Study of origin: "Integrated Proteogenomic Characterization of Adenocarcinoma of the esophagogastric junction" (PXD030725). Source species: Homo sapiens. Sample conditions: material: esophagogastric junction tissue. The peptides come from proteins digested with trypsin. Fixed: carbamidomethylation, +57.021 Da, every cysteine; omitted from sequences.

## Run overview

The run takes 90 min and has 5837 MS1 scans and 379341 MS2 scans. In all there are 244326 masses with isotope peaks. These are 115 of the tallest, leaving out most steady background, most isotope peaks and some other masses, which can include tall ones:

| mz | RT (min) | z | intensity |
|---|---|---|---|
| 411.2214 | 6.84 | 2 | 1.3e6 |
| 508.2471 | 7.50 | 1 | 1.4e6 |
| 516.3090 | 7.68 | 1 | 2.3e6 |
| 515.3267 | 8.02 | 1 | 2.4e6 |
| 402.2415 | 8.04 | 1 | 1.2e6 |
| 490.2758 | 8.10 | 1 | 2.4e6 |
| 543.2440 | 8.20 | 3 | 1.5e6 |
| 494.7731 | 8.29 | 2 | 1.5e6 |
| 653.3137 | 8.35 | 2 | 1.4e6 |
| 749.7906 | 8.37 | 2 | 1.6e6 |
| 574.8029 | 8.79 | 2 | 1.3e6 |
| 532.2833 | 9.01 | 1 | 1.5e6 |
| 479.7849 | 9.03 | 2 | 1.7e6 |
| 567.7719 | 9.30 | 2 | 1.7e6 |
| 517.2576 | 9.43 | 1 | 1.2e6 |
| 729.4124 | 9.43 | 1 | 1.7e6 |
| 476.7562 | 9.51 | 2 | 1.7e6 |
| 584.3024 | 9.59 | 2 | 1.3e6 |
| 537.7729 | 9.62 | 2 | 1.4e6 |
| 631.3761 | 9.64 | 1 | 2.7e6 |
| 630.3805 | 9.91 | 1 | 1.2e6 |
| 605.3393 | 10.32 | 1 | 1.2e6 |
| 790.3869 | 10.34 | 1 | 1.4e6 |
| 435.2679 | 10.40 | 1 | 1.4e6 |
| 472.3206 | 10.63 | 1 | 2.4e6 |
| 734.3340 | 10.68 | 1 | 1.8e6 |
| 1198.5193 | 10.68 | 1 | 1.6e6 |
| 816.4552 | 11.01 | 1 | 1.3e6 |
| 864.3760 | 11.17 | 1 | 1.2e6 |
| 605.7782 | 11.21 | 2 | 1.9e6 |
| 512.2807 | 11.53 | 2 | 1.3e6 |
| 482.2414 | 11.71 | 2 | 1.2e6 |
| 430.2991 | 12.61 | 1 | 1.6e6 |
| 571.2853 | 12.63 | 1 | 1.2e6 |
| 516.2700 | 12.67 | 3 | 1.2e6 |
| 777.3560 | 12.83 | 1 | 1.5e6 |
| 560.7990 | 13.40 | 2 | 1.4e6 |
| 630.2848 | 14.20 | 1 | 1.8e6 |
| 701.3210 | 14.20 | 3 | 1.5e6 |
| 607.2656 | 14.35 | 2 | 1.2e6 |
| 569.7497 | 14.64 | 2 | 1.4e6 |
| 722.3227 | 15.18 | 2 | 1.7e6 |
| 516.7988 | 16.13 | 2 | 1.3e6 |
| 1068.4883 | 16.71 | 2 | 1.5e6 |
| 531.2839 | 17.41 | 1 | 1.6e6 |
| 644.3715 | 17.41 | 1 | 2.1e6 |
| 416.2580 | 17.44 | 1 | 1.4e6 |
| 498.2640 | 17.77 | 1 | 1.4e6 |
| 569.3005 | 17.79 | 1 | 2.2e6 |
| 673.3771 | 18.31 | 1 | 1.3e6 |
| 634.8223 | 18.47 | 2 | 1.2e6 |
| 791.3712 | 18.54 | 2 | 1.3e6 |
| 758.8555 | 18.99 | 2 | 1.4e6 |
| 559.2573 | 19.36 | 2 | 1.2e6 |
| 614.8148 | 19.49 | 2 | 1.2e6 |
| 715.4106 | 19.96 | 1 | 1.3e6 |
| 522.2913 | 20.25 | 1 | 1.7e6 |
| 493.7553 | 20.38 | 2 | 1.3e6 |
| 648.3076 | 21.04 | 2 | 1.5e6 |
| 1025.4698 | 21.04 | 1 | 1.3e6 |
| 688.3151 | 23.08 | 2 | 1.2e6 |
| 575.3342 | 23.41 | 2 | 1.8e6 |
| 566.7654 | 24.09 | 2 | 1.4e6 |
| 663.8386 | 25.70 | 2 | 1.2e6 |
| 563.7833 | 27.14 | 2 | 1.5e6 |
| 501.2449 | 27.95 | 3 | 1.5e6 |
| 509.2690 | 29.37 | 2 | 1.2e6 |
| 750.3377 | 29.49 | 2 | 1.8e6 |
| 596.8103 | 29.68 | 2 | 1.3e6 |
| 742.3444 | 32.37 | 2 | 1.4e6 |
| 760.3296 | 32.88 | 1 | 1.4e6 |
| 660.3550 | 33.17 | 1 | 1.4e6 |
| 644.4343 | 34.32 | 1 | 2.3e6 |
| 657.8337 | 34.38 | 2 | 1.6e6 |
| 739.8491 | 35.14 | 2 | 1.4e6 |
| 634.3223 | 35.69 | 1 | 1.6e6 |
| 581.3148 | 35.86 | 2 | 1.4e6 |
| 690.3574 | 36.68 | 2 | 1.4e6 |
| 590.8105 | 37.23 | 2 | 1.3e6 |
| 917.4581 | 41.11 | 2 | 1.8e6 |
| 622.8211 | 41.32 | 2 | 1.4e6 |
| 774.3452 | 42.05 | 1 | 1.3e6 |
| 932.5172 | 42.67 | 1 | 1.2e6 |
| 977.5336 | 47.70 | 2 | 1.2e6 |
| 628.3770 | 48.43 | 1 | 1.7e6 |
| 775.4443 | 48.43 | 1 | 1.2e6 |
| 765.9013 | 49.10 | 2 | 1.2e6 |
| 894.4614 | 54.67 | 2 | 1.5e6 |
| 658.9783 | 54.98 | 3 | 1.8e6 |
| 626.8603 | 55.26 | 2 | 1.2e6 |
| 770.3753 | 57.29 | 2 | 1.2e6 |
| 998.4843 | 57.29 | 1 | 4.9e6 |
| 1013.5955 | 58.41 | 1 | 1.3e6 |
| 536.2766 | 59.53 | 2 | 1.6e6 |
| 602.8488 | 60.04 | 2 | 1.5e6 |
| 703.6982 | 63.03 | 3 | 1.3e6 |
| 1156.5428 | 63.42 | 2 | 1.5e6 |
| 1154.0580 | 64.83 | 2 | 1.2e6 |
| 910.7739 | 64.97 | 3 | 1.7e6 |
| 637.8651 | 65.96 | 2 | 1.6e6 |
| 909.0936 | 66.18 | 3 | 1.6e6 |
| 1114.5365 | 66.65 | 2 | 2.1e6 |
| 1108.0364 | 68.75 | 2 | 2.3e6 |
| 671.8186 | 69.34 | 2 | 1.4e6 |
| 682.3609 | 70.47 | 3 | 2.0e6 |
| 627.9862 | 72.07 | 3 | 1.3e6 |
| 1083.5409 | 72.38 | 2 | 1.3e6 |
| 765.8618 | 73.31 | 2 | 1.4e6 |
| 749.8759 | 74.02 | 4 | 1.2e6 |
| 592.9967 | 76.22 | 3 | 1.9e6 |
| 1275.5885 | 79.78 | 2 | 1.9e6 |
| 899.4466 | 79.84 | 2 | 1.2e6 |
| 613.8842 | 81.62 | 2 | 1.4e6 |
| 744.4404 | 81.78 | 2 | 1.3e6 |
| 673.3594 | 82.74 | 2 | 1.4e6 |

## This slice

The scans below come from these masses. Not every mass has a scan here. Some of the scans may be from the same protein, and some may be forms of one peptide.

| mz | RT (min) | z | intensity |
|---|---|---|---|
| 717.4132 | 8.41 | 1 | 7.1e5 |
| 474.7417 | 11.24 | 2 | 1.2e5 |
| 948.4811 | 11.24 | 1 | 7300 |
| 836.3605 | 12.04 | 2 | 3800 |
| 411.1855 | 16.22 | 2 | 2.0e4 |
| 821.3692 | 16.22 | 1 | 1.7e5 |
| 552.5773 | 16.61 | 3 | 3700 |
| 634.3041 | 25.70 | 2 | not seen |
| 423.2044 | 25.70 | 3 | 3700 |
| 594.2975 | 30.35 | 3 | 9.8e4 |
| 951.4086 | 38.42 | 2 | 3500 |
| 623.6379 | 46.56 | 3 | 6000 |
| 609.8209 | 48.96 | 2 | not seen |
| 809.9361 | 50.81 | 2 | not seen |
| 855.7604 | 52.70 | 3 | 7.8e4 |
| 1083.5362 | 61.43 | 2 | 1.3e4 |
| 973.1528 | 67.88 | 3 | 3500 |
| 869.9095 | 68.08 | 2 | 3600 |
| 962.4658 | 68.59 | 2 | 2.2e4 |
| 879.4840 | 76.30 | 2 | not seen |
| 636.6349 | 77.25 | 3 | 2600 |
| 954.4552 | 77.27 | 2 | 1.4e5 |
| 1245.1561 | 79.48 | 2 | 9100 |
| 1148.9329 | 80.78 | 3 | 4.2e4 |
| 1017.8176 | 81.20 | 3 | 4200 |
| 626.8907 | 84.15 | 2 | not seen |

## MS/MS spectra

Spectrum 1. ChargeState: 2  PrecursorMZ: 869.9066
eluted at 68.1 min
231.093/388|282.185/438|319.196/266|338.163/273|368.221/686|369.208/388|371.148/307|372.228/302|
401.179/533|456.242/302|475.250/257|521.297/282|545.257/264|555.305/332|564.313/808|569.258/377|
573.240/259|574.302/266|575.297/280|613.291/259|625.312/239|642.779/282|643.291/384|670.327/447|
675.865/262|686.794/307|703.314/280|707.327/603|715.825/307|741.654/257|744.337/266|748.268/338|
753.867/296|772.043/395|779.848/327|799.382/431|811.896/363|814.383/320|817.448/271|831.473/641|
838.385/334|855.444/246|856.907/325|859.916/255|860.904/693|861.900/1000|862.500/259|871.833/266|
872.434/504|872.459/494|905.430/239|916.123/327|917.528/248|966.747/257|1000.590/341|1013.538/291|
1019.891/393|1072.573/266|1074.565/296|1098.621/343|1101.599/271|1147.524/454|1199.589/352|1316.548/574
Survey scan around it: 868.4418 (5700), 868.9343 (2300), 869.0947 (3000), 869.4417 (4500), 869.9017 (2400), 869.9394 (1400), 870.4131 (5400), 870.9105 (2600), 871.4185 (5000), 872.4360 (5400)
Best match: [+26.0157]-DLISHDEMFSDIYK - less likely, 30%
Source protein: Translationally-controlled tumor protein (TPT1, P13693), if the peptide is right
Peak assignments:
  368.221 b3+
  574.302 b5-H2O+
  625.312 y5+
  642.779 y10++
  707.327 b6+
  799.382 y13++
  860.904 p-H2O++
  1316.548 b11+

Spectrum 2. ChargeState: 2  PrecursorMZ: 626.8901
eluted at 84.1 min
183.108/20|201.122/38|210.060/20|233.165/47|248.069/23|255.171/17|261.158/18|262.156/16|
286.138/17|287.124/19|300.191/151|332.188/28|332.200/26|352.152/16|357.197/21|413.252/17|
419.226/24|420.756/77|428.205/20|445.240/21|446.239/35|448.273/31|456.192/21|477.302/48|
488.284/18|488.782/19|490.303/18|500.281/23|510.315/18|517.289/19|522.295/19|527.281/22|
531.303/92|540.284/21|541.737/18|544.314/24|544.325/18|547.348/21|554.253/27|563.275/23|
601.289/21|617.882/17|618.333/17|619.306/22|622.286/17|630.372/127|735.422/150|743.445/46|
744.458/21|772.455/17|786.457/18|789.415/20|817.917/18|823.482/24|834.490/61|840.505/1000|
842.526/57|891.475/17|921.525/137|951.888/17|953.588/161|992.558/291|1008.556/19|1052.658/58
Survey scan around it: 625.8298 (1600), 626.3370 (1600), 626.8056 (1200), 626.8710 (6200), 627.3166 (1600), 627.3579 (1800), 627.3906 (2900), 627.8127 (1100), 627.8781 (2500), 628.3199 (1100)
Best match: SLVLPIVLWGR - almost certain, 99%
Source protein: WD repeat-containing protein 7 (WDR7, Q9Y4E6)
Peak assignments:
  201.122 b2+
  300.191 b3+
  420.756 y7++
  477.302 y8++
  531.303 y4+
  617.882 p-H2O++
  630.372 y5+
  743.445 y6+
  823.482 y7-NH3+
  840.505 y7+
  953.588 y8+
  1052.658 y9+

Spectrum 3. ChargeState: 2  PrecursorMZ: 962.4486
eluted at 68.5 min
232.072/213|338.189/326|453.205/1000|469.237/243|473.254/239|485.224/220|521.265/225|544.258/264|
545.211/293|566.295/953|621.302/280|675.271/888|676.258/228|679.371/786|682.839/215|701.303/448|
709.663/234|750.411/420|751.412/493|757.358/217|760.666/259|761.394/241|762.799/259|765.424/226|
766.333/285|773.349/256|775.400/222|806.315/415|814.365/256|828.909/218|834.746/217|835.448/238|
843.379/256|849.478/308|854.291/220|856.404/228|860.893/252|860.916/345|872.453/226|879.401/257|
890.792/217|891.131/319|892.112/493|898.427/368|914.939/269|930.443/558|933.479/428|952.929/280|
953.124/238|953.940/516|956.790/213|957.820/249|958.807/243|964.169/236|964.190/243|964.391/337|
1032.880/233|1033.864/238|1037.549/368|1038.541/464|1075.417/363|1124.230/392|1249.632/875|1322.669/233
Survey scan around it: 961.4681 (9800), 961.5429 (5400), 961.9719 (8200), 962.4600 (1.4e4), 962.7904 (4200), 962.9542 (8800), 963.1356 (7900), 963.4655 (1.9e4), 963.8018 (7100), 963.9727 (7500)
Best match: IGENM[+15.9949]NPDGMVALLDYR - highly likely, 90%
Source protein: Translationally-controlled tumor protein (TPT1, P13693)
Peak assignments:
  453.205 y3+
  566.295 y4+
  675.271 b6+
  679.371 y5+
  750.411 y6+
  849.478 y7+
  930.443 p-CH4SO++
  953.940 p-NH3++
  1037.549 y9+
  1075.417 b10+
  1249.632 y11+

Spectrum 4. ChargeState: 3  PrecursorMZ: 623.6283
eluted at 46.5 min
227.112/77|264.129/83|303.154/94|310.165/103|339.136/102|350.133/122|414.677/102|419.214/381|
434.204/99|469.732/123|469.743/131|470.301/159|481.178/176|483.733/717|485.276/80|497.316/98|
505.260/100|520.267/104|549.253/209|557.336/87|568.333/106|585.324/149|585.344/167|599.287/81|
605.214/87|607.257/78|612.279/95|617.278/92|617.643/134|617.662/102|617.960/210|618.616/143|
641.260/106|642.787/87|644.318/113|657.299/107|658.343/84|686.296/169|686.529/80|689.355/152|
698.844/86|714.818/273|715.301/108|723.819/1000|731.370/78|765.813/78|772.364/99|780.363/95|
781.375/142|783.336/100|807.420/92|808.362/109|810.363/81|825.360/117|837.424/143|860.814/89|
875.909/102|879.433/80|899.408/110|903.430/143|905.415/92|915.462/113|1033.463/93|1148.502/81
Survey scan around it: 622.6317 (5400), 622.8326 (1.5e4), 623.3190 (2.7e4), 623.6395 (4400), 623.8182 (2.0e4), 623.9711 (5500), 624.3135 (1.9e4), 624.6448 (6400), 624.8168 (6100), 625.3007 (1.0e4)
Best match: RDLISHDEMFSDIYK - almost certain, 99%
Source protein: Translationally-controlled tumor protein (TPT1, P13693)
Peak assignments:
  350.133 internal-FSD
  419.214 b7++
  481.178 internal-MFSD
  483.733 b8++
  520.267 y4-H2O+
  549.253 b9++
  585.344 b5+
  617.960 p-NH3+++
  642.787 y10++
  657.299 b11-H2O++
  686.296 y11++
  714.818 b12-H2O++
  715.301 b12-NH3++
  723.819 b12++
  780.363 b13++
  837.424 b7+
  903.430 y7+

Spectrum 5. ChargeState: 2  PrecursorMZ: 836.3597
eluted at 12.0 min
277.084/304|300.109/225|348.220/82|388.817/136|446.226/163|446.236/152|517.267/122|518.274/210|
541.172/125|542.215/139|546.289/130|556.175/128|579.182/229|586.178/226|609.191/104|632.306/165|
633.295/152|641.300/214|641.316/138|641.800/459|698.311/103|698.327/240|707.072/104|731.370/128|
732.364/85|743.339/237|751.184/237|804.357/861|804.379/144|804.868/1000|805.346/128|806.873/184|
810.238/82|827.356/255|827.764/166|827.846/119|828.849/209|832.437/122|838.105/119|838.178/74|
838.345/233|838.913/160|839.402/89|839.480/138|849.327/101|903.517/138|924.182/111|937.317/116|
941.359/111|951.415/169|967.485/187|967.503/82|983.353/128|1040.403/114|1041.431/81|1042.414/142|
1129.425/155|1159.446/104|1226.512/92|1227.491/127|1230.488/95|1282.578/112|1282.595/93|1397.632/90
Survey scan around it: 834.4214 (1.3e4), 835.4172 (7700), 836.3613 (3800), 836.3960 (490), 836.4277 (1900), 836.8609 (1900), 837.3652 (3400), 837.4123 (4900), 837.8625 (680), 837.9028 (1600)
Best match: M[+15.9949]ENPGCHVVDASPSR - almost certain, 99%
Source protein: UMP-CMP kinase 2, mitochondrial (CMPK2, Q5EBM0)
Peak assignments:
  277.084 b2+
  446.236 y4+
  517.267 y5+
  632.306 y6+
  641.300 y12++
  698.327 y13++
  731.370 y7+
  827.356 p-H2O++
  827.846 p-NH3++
  941.359 b8+
  967.503 y9+
  1226.512 b11+

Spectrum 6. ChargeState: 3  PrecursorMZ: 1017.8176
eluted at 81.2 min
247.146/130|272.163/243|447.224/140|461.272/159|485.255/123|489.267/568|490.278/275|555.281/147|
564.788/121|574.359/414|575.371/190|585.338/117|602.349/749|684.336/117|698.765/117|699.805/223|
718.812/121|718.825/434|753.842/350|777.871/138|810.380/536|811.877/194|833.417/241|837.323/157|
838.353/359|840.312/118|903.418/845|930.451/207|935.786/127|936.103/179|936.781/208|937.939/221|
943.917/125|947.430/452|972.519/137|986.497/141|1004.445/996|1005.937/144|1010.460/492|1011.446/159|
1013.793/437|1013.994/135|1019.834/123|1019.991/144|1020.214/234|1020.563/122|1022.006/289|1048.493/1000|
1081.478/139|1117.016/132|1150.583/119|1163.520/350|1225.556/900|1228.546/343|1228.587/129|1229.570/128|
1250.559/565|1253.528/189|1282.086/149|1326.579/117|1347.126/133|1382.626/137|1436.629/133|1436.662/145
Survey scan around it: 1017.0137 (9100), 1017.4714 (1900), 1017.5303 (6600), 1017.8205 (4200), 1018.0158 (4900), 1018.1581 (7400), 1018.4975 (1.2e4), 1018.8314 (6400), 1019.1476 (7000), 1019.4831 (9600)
Best match: FVLELPDCTLAHFALGADAPGDADAPDPR - about even, 60%
Source protein: UMP-CMP kinase 2, mitochondrial (CMPK2, Q5EBM0), if the peptide is right
Peak assignments:
  247.146 b2+
  461.272 a4+
  489.267 b4+
  555.281 y5+
  574.359 a5+
  602.349 b5+
  838.353 y8-H2O+
  1010.460 y10+
  1081.478 y11+
  1225.556 y24++
  1282.086 y25++

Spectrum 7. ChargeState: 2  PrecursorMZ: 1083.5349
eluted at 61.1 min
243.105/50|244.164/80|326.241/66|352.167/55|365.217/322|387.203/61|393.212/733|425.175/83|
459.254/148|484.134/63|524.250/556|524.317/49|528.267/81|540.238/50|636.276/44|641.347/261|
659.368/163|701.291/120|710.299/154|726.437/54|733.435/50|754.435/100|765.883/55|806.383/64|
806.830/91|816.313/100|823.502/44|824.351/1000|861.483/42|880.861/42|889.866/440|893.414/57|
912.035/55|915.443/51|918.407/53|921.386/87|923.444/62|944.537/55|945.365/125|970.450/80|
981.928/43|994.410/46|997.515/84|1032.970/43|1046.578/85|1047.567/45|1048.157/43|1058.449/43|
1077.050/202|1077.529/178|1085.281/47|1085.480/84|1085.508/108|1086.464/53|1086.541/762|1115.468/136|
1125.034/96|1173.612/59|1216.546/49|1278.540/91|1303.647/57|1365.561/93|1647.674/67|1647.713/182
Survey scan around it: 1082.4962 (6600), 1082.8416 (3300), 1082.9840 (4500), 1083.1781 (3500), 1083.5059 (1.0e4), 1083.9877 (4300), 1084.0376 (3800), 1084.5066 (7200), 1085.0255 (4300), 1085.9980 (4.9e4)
Best match: LLCYCPGGQAGGAQQGFLLR - highly likely, 90%
Source protein: UMP-CMP kinase 2, mitochondrial (CMPK2, Q5EBM0)
Peak assignments:
  387.203 b3+
  710.299 b5+
  733.435 y6+
  861.483 y7+
  921.386 b8+
  970.450 y18++
  1046.578 y10+
  1216.546 b12-H2O+

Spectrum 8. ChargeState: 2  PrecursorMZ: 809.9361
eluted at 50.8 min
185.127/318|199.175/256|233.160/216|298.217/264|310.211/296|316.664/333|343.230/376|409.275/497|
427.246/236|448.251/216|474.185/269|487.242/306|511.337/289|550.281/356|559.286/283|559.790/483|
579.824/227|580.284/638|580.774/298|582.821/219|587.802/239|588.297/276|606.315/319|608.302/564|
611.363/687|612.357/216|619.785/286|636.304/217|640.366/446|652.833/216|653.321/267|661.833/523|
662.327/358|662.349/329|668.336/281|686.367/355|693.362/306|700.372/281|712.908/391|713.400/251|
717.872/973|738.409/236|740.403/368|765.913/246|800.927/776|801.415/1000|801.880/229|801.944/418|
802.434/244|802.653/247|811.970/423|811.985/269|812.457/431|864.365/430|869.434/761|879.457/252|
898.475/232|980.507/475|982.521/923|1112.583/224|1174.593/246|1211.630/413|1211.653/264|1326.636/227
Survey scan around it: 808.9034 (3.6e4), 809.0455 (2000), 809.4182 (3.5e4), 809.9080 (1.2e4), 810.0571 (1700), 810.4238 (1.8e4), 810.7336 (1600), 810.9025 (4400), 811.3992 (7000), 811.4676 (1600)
Best match: ALLFGHTASITCLSK - almost certain, 99%
Source protein: WD repeat-containing protein 7 (WDR7, Q9Y4E6)
Peak assignments:
  185.127 b2+
  298.217 b3+
  550.281 y10-H2O++
  559.286 y10++
  587.802 y11++
  608.302 y5+
  693.362 b13++
  717.872 y13++
  740.403 b7+
  800.927 p-H2O++
  801.415 p-NH3++
  879.457 y8+
  898.475 b9+
  980.507 y9+
  1174.593 y11+

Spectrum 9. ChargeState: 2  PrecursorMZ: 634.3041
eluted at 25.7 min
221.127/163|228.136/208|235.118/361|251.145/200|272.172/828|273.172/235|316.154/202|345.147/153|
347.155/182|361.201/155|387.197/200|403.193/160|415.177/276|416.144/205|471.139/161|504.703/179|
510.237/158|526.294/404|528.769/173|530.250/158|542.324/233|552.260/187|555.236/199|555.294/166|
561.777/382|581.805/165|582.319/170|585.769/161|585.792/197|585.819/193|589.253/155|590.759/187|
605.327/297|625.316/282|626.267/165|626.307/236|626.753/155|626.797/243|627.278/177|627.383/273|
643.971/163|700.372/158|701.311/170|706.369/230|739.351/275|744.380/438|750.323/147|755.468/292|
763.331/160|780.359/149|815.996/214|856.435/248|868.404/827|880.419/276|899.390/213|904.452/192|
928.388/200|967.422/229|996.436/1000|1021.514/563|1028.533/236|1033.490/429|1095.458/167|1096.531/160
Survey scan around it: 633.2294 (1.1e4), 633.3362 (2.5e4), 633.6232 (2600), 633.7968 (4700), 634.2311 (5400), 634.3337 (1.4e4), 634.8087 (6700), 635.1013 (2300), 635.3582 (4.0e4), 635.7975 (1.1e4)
Best match: PHLGEFEADPR - about even, 55%
Source protein: UMP-CMP kinase 2, mitochondrial (CMPK2, Q5EBM0), if the peptide is right
Peak assignments:
  235.118 b2+
  272.172 y2+
  387.197 y3+
  996.436 b9+
  1033.490 y9+

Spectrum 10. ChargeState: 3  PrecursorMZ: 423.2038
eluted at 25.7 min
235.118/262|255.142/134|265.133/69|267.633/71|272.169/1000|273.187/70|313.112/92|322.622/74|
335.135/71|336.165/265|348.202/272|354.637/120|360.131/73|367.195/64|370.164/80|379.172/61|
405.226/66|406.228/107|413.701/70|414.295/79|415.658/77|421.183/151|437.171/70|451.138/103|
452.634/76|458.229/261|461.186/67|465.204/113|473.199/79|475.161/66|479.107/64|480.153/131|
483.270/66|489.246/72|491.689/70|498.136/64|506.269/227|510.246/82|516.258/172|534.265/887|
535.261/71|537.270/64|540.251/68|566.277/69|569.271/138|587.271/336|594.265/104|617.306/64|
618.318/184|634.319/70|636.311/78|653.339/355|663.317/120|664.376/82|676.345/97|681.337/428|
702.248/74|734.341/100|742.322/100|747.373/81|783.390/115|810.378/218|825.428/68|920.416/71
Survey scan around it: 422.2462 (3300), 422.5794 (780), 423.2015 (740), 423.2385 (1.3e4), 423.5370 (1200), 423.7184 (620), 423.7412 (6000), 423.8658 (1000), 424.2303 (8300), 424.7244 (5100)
Best match: PHLGEFEADPR - almost certain, 99%
Source protein: UMP-CMP kinase 2, mitochondrial (CMPK2, Q5EBM0)
Peak assignments:
  235.118 b2+
  255.142 y2-NH3+
  267.633 b5++
  272.169 y2+
  348.202 b3+
  405.226 b4+
  458.229 y4+
  506.269 a5+
  516.258 b5-H2O+
  534.265 b5+
  569.271 y5-H2O+
  587.271 y5+
  653.339 a6+
  663.317 b6-H2O+
  681.337 b6+
  734.341 y6+
  810.378 b7+
  920.416 y8+

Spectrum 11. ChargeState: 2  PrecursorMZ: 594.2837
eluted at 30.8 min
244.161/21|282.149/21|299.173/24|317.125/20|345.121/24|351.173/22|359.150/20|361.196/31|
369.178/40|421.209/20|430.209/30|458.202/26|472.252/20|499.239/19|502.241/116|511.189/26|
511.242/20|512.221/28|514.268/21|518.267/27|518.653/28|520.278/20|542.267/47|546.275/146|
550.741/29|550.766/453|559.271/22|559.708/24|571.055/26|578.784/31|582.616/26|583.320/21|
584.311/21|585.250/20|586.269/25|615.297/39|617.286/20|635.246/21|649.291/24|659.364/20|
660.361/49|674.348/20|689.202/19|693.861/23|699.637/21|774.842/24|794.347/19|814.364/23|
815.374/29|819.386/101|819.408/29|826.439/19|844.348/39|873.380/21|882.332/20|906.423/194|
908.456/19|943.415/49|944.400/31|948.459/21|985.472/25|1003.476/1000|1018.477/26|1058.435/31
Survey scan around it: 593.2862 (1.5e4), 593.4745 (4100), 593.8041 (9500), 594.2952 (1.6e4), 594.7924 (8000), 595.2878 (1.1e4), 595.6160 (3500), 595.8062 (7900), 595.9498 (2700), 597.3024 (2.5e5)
Best match: SPPSCIGQWR - almost certain, 99%
Source protein: UMP-CMP kinase 2, mitochondrial (CMPK2, Q5EBM0)
Peak assignments:
  282.149 b3+
  299.173 internal-IGQ
  345.121 internal-PSC
  351.173 b4-H2O+
  361.196 y2+
  369.178 b4+
  458.202 internal-PSCI
  502.241 y8++
  511.189 b5-H2O+
  546.275 y4+
  550.766 y9++
  659.364 y5+
  819.386 y6+
  906.423 y7+
  985.472 y8-H2O+
  1003.476 y8+

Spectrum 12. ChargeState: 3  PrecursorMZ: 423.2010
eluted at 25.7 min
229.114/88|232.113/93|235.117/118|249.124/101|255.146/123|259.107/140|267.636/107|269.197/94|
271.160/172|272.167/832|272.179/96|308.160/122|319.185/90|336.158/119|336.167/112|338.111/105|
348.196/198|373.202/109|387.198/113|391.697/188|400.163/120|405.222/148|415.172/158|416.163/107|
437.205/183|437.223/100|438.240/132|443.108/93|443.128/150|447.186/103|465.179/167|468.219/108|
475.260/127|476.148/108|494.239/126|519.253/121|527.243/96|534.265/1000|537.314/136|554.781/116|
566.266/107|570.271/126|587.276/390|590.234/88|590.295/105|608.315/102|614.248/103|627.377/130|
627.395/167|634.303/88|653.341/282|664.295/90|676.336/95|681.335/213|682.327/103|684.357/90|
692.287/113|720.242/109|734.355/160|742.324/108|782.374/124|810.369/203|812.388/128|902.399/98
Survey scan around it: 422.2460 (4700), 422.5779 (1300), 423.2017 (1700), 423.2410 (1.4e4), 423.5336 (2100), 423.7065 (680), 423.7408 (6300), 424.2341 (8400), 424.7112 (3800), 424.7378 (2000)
The same precursor as scan 10 and at about the same time. Shared peaks include that scan's b4+, b5+, b5++, b6+, b7+, y2+, y5+ and y6+.
Best match: PHLGEFEADPR - almost certain, 99%
Source protein: UMP-CMP kinase 2, mitochondrial (CMPK2, Q5EBM0)
Peak assignments:
  235.117 b2+
  255.146 y2-NH3+
  267.636 b5++
  272.167 y2+
  348.196 b3+
  387.198 y3+
  405.222 b4+
  534.265 b5+
  587.276 y5+
  634.303 p++
  653.341 a6+
  681.335 b6+
  734.355 y6+
  782.374 a7+
  810.369 b7+
  902.399 y8-H2O+

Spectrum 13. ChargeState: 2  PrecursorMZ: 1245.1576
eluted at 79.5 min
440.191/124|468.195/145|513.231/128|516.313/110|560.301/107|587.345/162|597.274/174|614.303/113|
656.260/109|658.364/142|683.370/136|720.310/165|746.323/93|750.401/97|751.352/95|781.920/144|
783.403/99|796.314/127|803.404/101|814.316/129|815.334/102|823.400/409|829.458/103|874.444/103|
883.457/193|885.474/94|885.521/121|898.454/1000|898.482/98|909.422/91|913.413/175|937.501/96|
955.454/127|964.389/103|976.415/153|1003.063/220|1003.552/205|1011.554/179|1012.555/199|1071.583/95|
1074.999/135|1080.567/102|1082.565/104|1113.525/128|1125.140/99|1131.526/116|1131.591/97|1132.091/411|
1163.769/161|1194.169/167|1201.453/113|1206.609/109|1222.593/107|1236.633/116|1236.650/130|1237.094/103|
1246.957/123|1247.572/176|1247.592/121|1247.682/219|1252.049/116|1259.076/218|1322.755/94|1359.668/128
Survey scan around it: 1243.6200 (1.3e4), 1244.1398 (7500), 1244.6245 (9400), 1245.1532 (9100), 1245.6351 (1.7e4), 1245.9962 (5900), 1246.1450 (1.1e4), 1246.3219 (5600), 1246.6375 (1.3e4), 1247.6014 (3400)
Best match: LNPCPAGIIDQLSVIPNSNEPLK - about even, 60%
Source protein: WD repeat-containing protein 7 (WDR7, Q9Y4E6), if the peptide is right
Peak assignments:
  468.195 b4-NH3+
  783.403 y7-H2O+
  823.400 b8+
  898.454 y8+
  1003.063 y19++
  1011.554 y9+
  1012.555 y9+ 13C
  1131.591 y21++
  1236.650 p-NH3++

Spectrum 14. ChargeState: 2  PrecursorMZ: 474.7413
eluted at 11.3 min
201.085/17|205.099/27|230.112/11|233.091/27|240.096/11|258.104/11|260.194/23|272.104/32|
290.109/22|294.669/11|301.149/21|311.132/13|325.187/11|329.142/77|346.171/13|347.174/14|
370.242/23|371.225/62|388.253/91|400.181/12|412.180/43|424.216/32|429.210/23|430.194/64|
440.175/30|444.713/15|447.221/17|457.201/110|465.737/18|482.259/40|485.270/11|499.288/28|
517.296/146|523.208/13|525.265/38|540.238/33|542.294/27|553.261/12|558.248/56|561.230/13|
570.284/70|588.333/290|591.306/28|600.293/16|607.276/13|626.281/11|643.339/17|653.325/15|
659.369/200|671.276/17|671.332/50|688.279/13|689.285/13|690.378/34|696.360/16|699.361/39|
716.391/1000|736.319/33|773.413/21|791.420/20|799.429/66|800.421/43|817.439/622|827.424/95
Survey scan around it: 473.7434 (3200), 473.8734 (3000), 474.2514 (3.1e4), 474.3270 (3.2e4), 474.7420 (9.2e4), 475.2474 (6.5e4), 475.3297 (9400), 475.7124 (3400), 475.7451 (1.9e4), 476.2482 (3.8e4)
Best match: MTGAAEQIK - almost certain, 99%
Source protein: Translationally-controlled tumor protein (TPT1, P13693) (or a close relative)
Peak assignments:
  201.085 internal-AE
  205.099 a2+
  230.112 internal-TGA
  233.091 b2+
  260.194 y2+
  272.104 b3-H2O+
  294.669 y5++
  301.149 internal-TGAA
  311.132 internal-AEQ-H2O
  329.142 internal-AEQ
  370.242 y3-H2O+
  371.225 y3-NH3+
  388.253 y3+
  400.181 internal-AAEQ
  465.737 p-H2O++
  499.288 y4-H2O+
  517.296 y4+
  561.230 b6+
  588.333 y5+
  659.369 y6+
  671.276 b7-H2O+
  689.285 b7+
  699.361 y7-NH3+
  716.391 y7+
  799.429 y8-H2O+
  800.421 y8-NH3+
  817.439 y8+

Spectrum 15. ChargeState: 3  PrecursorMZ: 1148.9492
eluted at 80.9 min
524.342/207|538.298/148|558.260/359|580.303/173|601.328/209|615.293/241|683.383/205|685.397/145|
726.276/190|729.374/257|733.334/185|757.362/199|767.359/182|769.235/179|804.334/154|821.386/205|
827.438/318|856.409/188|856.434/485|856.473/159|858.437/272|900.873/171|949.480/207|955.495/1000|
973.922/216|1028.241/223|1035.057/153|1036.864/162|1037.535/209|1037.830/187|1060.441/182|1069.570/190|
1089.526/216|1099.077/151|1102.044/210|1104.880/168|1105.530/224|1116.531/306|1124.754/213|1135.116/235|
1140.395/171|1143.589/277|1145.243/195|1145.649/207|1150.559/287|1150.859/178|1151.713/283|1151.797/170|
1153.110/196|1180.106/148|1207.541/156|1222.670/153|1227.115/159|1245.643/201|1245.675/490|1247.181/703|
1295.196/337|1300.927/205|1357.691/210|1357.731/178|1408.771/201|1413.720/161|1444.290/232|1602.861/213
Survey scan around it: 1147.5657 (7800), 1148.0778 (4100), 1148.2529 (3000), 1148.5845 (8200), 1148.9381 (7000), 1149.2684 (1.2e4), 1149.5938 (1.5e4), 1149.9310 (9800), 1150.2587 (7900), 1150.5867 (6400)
Best match: LQVGCAQVVPVPEPPLHPVVPDLPSSVVFPDR - about even, 60%
Source protein: UMP-CMP kinase 2, mitochondrial (CMPK2, Q5EBM0), if the peptide is right
Peak assignments:
  558.260 b5+
  757.362 b7+
  856.434 b8+
  955.495 b9+
  1099.077 y20++
  1245.675 y23++
  1295.196 y24++
  1408.771 y26++
  1444.290 y27++

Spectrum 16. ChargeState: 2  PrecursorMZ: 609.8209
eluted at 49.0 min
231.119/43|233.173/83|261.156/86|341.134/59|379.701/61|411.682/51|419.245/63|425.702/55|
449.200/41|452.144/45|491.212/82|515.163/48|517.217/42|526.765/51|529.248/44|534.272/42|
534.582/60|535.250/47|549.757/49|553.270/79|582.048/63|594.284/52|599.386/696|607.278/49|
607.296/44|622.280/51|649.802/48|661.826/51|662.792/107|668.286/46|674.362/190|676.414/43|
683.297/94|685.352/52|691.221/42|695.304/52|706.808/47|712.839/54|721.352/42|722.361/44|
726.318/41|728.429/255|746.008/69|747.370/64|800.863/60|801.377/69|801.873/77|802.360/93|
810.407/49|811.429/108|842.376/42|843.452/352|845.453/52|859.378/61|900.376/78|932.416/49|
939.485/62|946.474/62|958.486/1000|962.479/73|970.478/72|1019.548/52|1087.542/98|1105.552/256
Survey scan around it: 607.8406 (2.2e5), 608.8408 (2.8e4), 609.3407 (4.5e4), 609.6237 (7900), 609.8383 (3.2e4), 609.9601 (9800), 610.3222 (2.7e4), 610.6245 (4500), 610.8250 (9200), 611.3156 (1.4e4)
Best match: IFDDEPTIIR - almost certain, 99%
Source protein: UMP-CMP kinase 2, mitochondrial (CMPK2, Q5EBM0)
Peak assignments:
  261.156 b2+
  491.212 b4+
  553.270 y9++
  599.386 y5+
  728.429 y6+
  843.452 y7+
  958.486 y8+
  1087.542 y9-H2O+
  1105.552 y9+

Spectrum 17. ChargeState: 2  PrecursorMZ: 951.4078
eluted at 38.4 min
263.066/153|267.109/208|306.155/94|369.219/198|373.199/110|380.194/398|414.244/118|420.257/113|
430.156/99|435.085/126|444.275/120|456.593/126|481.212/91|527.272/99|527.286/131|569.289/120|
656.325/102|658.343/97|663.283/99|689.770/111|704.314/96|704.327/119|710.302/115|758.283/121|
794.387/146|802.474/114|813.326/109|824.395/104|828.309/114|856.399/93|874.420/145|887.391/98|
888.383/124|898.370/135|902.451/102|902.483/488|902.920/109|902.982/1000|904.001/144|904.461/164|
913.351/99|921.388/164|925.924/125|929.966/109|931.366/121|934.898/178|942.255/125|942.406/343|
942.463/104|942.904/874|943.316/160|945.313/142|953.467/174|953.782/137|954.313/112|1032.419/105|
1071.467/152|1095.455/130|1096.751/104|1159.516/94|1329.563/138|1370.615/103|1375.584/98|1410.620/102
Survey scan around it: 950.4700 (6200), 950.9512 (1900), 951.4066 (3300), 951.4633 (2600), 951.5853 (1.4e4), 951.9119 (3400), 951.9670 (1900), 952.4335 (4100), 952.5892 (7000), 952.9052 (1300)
Best match: EHLLDDEEEDEEIMR - highly likely, 90%
Source protein: WD repeat-containing protein 7 (WDR7, Q9Y4E6)
Peak assignments:
  267.109 b2+
  306.155 y2+
  380.194 b3+
  921.388 y7+
  942.406 p-H2O++
  942.904 p-NH3++
  1032.419 y8-H2O+

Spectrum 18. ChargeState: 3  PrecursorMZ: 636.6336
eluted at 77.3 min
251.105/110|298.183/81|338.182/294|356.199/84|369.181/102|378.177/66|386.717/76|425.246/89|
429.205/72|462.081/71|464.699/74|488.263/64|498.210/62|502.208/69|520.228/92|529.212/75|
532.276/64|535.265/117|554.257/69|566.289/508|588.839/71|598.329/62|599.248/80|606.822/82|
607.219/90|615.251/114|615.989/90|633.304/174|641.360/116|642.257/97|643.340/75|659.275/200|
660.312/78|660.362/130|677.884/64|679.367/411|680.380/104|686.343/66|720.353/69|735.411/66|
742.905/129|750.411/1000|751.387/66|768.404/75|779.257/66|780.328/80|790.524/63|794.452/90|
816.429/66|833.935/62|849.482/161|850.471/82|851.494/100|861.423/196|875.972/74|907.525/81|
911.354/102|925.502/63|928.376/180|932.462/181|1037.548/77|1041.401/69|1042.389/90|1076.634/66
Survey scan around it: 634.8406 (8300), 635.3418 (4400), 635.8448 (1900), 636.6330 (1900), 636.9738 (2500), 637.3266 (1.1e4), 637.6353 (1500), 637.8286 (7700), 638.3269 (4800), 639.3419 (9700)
Against scan 3, the neutral mass is about 16.00 Da lighter. The peaks in common include that scan's y4+, y5+, y6+, y7+ and y9+. Moved by the same mass: that scan's b6+ to 659.275.
Best match: IGENMNPDGMVALLDYR - almost certain, 99%
Source protein: Translationally-controlled tumor protein (TPT1, P13693)
Peak assignments:
  338.182 y2+
  425.246 y7++
  566.289 y4+
  642.257 b6-NH3+
  659.275 b6+
  679.367 y5+
  750.411 y6+
  849.482 y7+
  911.354 b9-NH3+
  928.376 b9+
  1037.548 y9+
  1041.401 b10-H2O+
  1042.389 b10-NH3+

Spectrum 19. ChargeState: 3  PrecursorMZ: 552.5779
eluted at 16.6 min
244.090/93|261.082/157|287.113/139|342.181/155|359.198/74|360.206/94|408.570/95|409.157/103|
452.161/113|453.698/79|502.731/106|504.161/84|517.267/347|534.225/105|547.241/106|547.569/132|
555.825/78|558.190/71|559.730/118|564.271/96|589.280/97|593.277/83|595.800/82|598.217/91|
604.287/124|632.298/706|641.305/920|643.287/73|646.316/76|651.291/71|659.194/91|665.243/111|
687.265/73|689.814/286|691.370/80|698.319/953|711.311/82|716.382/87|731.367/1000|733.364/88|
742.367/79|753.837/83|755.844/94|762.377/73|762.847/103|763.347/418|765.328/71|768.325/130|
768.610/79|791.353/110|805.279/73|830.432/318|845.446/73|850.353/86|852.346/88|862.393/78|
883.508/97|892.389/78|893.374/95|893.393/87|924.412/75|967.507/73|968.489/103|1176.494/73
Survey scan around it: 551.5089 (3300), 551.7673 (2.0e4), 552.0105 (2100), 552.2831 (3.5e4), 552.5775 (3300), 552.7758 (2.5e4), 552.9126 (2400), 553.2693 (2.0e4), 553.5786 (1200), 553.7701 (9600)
Against scan 5, the neutral mass is about 15.99 Da lighter. Shared peaks include scan 5's y5+, y6+, y7+, y9+, y12++ and y13++.
Best match: MENPGCHVVDASPSR - almost certain, 99%
Source protein: UMP-CMP kinase 2, mitochondrial (CMPK2, Q5EBM0)
Peak assignments:
  342.181 y3-NH3+
  359.198 y3+
  517.267 y5+
  564.271 y10++
  632.298 y6+
  641.305 y12++
  689.814 y13-NH3++
  698.319 y13++
  731.367 y7+
  753.837 y14-H2O++
  762.847 y14++
  830.432 y8+
  967.507 y9+

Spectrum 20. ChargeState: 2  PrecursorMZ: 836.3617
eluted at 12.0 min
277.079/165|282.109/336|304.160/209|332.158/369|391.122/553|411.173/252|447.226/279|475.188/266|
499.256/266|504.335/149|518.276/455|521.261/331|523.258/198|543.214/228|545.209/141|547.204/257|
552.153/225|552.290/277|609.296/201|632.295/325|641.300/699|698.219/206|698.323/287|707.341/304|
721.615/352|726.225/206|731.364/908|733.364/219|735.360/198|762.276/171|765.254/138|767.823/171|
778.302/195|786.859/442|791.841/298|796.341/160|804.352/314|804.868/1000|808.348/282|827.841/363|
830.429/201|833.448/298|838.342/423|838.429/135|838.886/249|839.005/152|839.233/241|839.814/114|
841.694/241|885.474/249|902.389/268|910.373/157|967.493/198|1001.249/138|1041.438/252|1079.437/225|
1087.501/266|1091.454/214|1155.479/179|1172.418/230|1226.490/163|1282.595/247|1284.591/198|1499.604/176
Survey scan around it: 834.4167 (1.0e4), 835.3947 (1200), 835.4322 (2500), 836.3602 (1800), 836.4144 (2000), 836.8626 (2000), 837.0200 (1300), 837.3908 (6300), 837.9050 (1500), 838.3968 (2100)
The same precursor as scan 5 and at about the same time. Shared peaks include scan 5's b2+, b11+, y6+, y7+, y9+, y12++ and y13++.
Best match: M[+15.9949]ENPGCHVVDASPSR - almost certain, 99%
Source protein: UMP-CMP kinase 2, mitochondrial (CMPK2, Q5EBM0)
Peak assignments:
  277.079 b2+
  391.122 b3+
  499.256 y5-H2O+
  545.209 b5+
  632.295 y6+
  641.300 y12++
  698.323 y13++
  731.364 y7+
  827.841 p-NH3++
  830.429 y8+
  967.493 y9+
  1091.454 b10-CH4SO+
  1226.490 b11+

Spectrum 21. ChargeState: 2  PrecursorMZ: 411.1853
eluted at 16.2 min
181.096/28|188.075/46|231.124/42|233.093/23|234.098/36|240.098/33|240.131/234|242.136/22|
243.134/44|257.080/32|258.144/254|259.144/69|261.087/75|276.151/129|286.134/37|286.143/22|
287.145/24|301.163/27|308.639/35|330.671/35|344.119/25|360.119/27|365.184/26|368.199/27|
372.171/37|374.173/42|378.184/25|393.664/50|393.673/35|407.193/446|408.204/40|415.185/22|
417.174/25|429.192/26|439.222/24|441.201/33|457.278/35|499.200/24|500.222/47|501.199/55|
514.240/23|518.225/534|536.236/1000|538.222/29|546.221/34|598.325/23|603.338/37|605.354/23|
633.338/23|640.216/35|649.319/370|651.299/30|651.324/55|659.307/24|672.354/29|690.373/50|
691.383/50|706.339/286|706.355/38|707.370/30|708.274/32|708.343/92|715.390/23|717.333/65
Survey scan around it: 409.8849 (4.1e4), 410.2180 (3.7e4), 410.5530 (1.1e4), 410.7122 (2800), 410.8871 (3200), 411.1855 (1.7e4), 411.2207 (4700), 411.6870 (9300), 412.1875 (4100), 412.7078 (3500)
Best match: DGLEMEK - almost certain, 99%
Source protein: Translationally-controlled tumor protein (TPT1, P13693)
Peak assignments:
  233.093 internal-EM-CO
  243.134 internal-LE
  258.144 a3+
  261.087 internal-EM
  276.151 y2+
  286.143 b3+
  374.173 internal-LEM
  407.193 y3+
  415.185 b4+
  518.225 y4-H2O+
  536.236 y4+
  546.221 b5+
  649.319 y5+
  706.339 y6+

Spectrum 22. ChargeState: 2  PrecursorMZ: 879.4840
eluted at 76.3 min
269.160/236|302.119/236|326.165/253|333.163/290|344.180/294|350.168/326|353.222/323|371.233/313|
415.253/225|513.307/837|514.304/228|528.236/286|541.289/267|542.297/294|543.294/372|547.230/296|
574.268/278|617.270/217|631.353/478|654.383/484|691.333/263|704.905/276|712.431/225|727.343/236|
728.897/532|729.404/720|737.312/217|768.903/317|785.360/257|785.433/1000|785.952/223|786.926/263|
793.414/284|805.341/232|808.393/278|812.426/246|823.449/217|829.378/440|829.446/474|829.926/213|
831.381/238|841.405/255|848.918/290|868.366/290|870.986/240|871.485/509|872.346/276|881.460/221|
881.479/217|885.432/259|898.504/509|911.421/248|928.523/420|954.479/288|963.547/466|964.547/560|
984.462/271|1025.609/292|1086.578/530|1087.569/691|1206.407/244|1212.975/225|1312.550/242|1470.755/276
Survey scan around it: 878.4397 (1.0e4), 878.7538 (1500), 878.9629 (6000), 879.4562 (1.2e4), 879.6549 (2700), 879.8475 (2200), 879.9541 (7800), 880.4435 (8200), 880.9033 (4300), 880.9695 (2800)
Best match: TSLLGSIGMLNSAPQLR - almost certain, 99%
Source protein: WD repeat-containing protein 7 (WDR7, Q9Y4E6)
Peak assignments:
  415.253 b4+
  513.307 y4+
  541.289 b6-H2O+
  654.383 b7-H2O+
  728.897 y14++
  729.404 b8+
  785.433 y7+
  870.986 p-NH3++
  881.479 y8-NH3+
  898.504 y8+
  1086.578 y10+
  1087.569 b11+
  1470.755 b15+

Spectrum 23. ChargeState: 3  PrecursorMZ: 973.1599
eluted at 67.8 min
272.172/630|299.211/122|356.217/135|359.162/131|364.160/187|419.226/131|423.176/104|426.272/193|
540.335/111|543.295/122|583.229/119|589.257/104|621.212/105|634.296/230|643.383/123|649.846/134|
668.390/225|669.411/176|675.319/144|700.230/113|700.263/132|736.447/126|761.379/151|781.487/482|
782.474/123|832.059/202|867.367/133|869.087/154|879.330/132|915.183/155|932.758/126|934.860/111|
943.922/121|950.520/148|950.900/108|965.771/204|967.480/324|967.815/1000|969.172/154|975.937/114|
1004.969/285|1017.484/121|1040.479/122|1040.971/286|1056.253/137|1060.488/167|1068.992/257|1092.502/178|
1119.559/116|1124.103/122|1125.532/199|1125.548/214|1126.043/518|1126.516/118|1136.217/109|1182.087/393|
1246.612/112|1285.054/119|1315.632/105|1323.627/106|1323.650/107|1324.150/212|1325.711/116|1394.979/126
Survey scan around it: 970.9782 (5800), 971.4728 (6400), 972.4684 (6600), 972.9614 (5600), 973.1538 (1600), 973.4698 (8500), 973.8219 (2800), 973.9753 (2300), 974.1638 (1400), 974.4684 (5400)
Best match: QALLELLGACQEAPRPHLGEFEADPR - highly likely, 90%
Source protein: UMP-CMP kinase 2, mitochondrial (CMPK2, Q5EBM0)
Peak assignments:
  272.172 y2+
  356.217 internal-LLE
  359.162 y6-NH3++
  426.272 b4+
  634.296 y11++
  668.390 b6+
  781.487 b7+
  967.480 p-NH3+++
  967.815 p-NH3+++ 13C
  1004.969 y17++
  1040.479 y18++
  1060.488 y19-NH3++
  1068.992 y19++
  1125.532 y20++
  1126.043 y20++ 13C
  1182.087 y21++
  1246.612 y22++
  1323.650 b24++
  1324.150 b24++ 13C

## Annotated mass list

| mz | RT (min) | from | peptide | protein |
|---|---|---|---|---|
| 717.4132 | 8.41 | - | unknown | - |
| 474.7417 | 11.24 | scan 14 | MTGAAEQIK | TPT1 (or a close relative) |
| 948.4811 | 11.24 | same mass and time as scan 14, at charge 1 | MTGAAEQIK | TPT1 (or a close relative) |
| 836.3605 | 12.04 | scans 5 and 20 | M[+15.9949]ENPGCHVVDASPSR | CMPK2 |
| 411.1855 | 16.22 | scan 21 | DGLEMEK | TPT1 |
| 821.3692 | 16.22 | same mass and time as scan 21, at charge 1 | DGLEMEK | TPT1 |
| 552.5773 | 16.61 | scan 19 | MENPGCHVVDASPSR | CMPK2 |
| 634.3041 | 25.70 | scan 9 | PHLGEFEADPR (uncertain) | CMPK2, if the peptide is right |
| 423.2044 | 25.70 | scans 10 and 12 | PHLGEFEADPR | CMPK2 |
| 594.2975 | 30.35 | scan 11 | SPPSCIGQWR | CMPK2 |
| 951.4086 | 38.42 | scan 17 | EHLLDDEEEDEEIMR | WDR7 |
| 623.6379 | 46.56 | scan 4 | RDLISHDEMFSDIYK | TPT1 |
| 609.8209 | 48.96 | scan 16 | IFDDEPTIIR | CMPK2 |
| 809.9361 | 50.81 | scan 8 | ALLFGHTASITCLSK | WDR7 |
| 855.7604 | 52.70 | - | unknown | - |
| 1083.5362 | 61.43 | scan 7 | LLCYCPGGQAGGAQQGFLLR | CMPK2 |
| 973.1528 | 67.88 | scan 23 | QALLELLGACQEAPRPHLGEFEADPR | CMPK2 |
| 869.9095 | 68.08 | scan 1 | [+26.0157]-DLISHDEMFSDIYK (only a guess) | TPT1, if the peptide is right |
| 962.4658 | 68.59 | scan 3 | IGENM[+15.9949]NPDGMVALLDYR | TPT1 |
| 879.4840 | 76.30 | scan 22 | TSLLGSIGMLNSAPQLR | WDR7 |
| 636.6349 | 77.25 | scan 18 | IGENMNPDGMVALLDYR | TPT1 |
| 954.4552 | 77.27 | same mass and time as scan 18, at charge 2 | IGENMNPDGMVALLDYR | TPT1 |
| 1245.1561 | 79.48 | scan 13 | LNPCPAGIIDQLSVIPNSNEPLK (uncertain) | WDR7, if the peptide is right |
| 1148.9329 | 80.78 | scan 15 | LQVGCAQVVPVPEPPLHPVVPDLPSSVVFPDR (uncertain) | CMPK2, if the peptide is right |
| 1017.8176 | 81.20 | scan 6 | FVLELPDCTLAHFALGADAPGDADAPDPR (uncertain) | CMPK2, if the peptide is right |
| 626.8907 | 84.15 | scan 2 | SLVLPIVLWGR | WDR7 |

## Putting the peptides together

- Scans 2, 8, 17 and 22: 4 peptides of WD repeat-containing protein 7 (WDR7, Q9Y4E6). These scans cover residues 5-15, 58-72, 756-770 and 1426-1442 of its 1490 residues. Scan 13 may belong here too.
- Scans 3, 4, 14, 18 and 21: 4 peptides of Translationally-controlled tumor protein (TPT1, P13693). These scans cover residues 5-19, 115-123, 136-152 and 165-171 of its 172 residues. 1 of the peptides could also come from a close relative. Scan 1 may belong here too.
- Scans 5, 7, 10, 11, 12, 16, 19, 20 and 23: 6 peptides of UMP-CMP kinase 2, mitochondrial (CMPK2, Q5EBM0). These scans cover residues 115-134, 144-169, 283-292, 294-303 and 417-431 of its 449 residues. Scans 6, 9 and 15 may belong here too.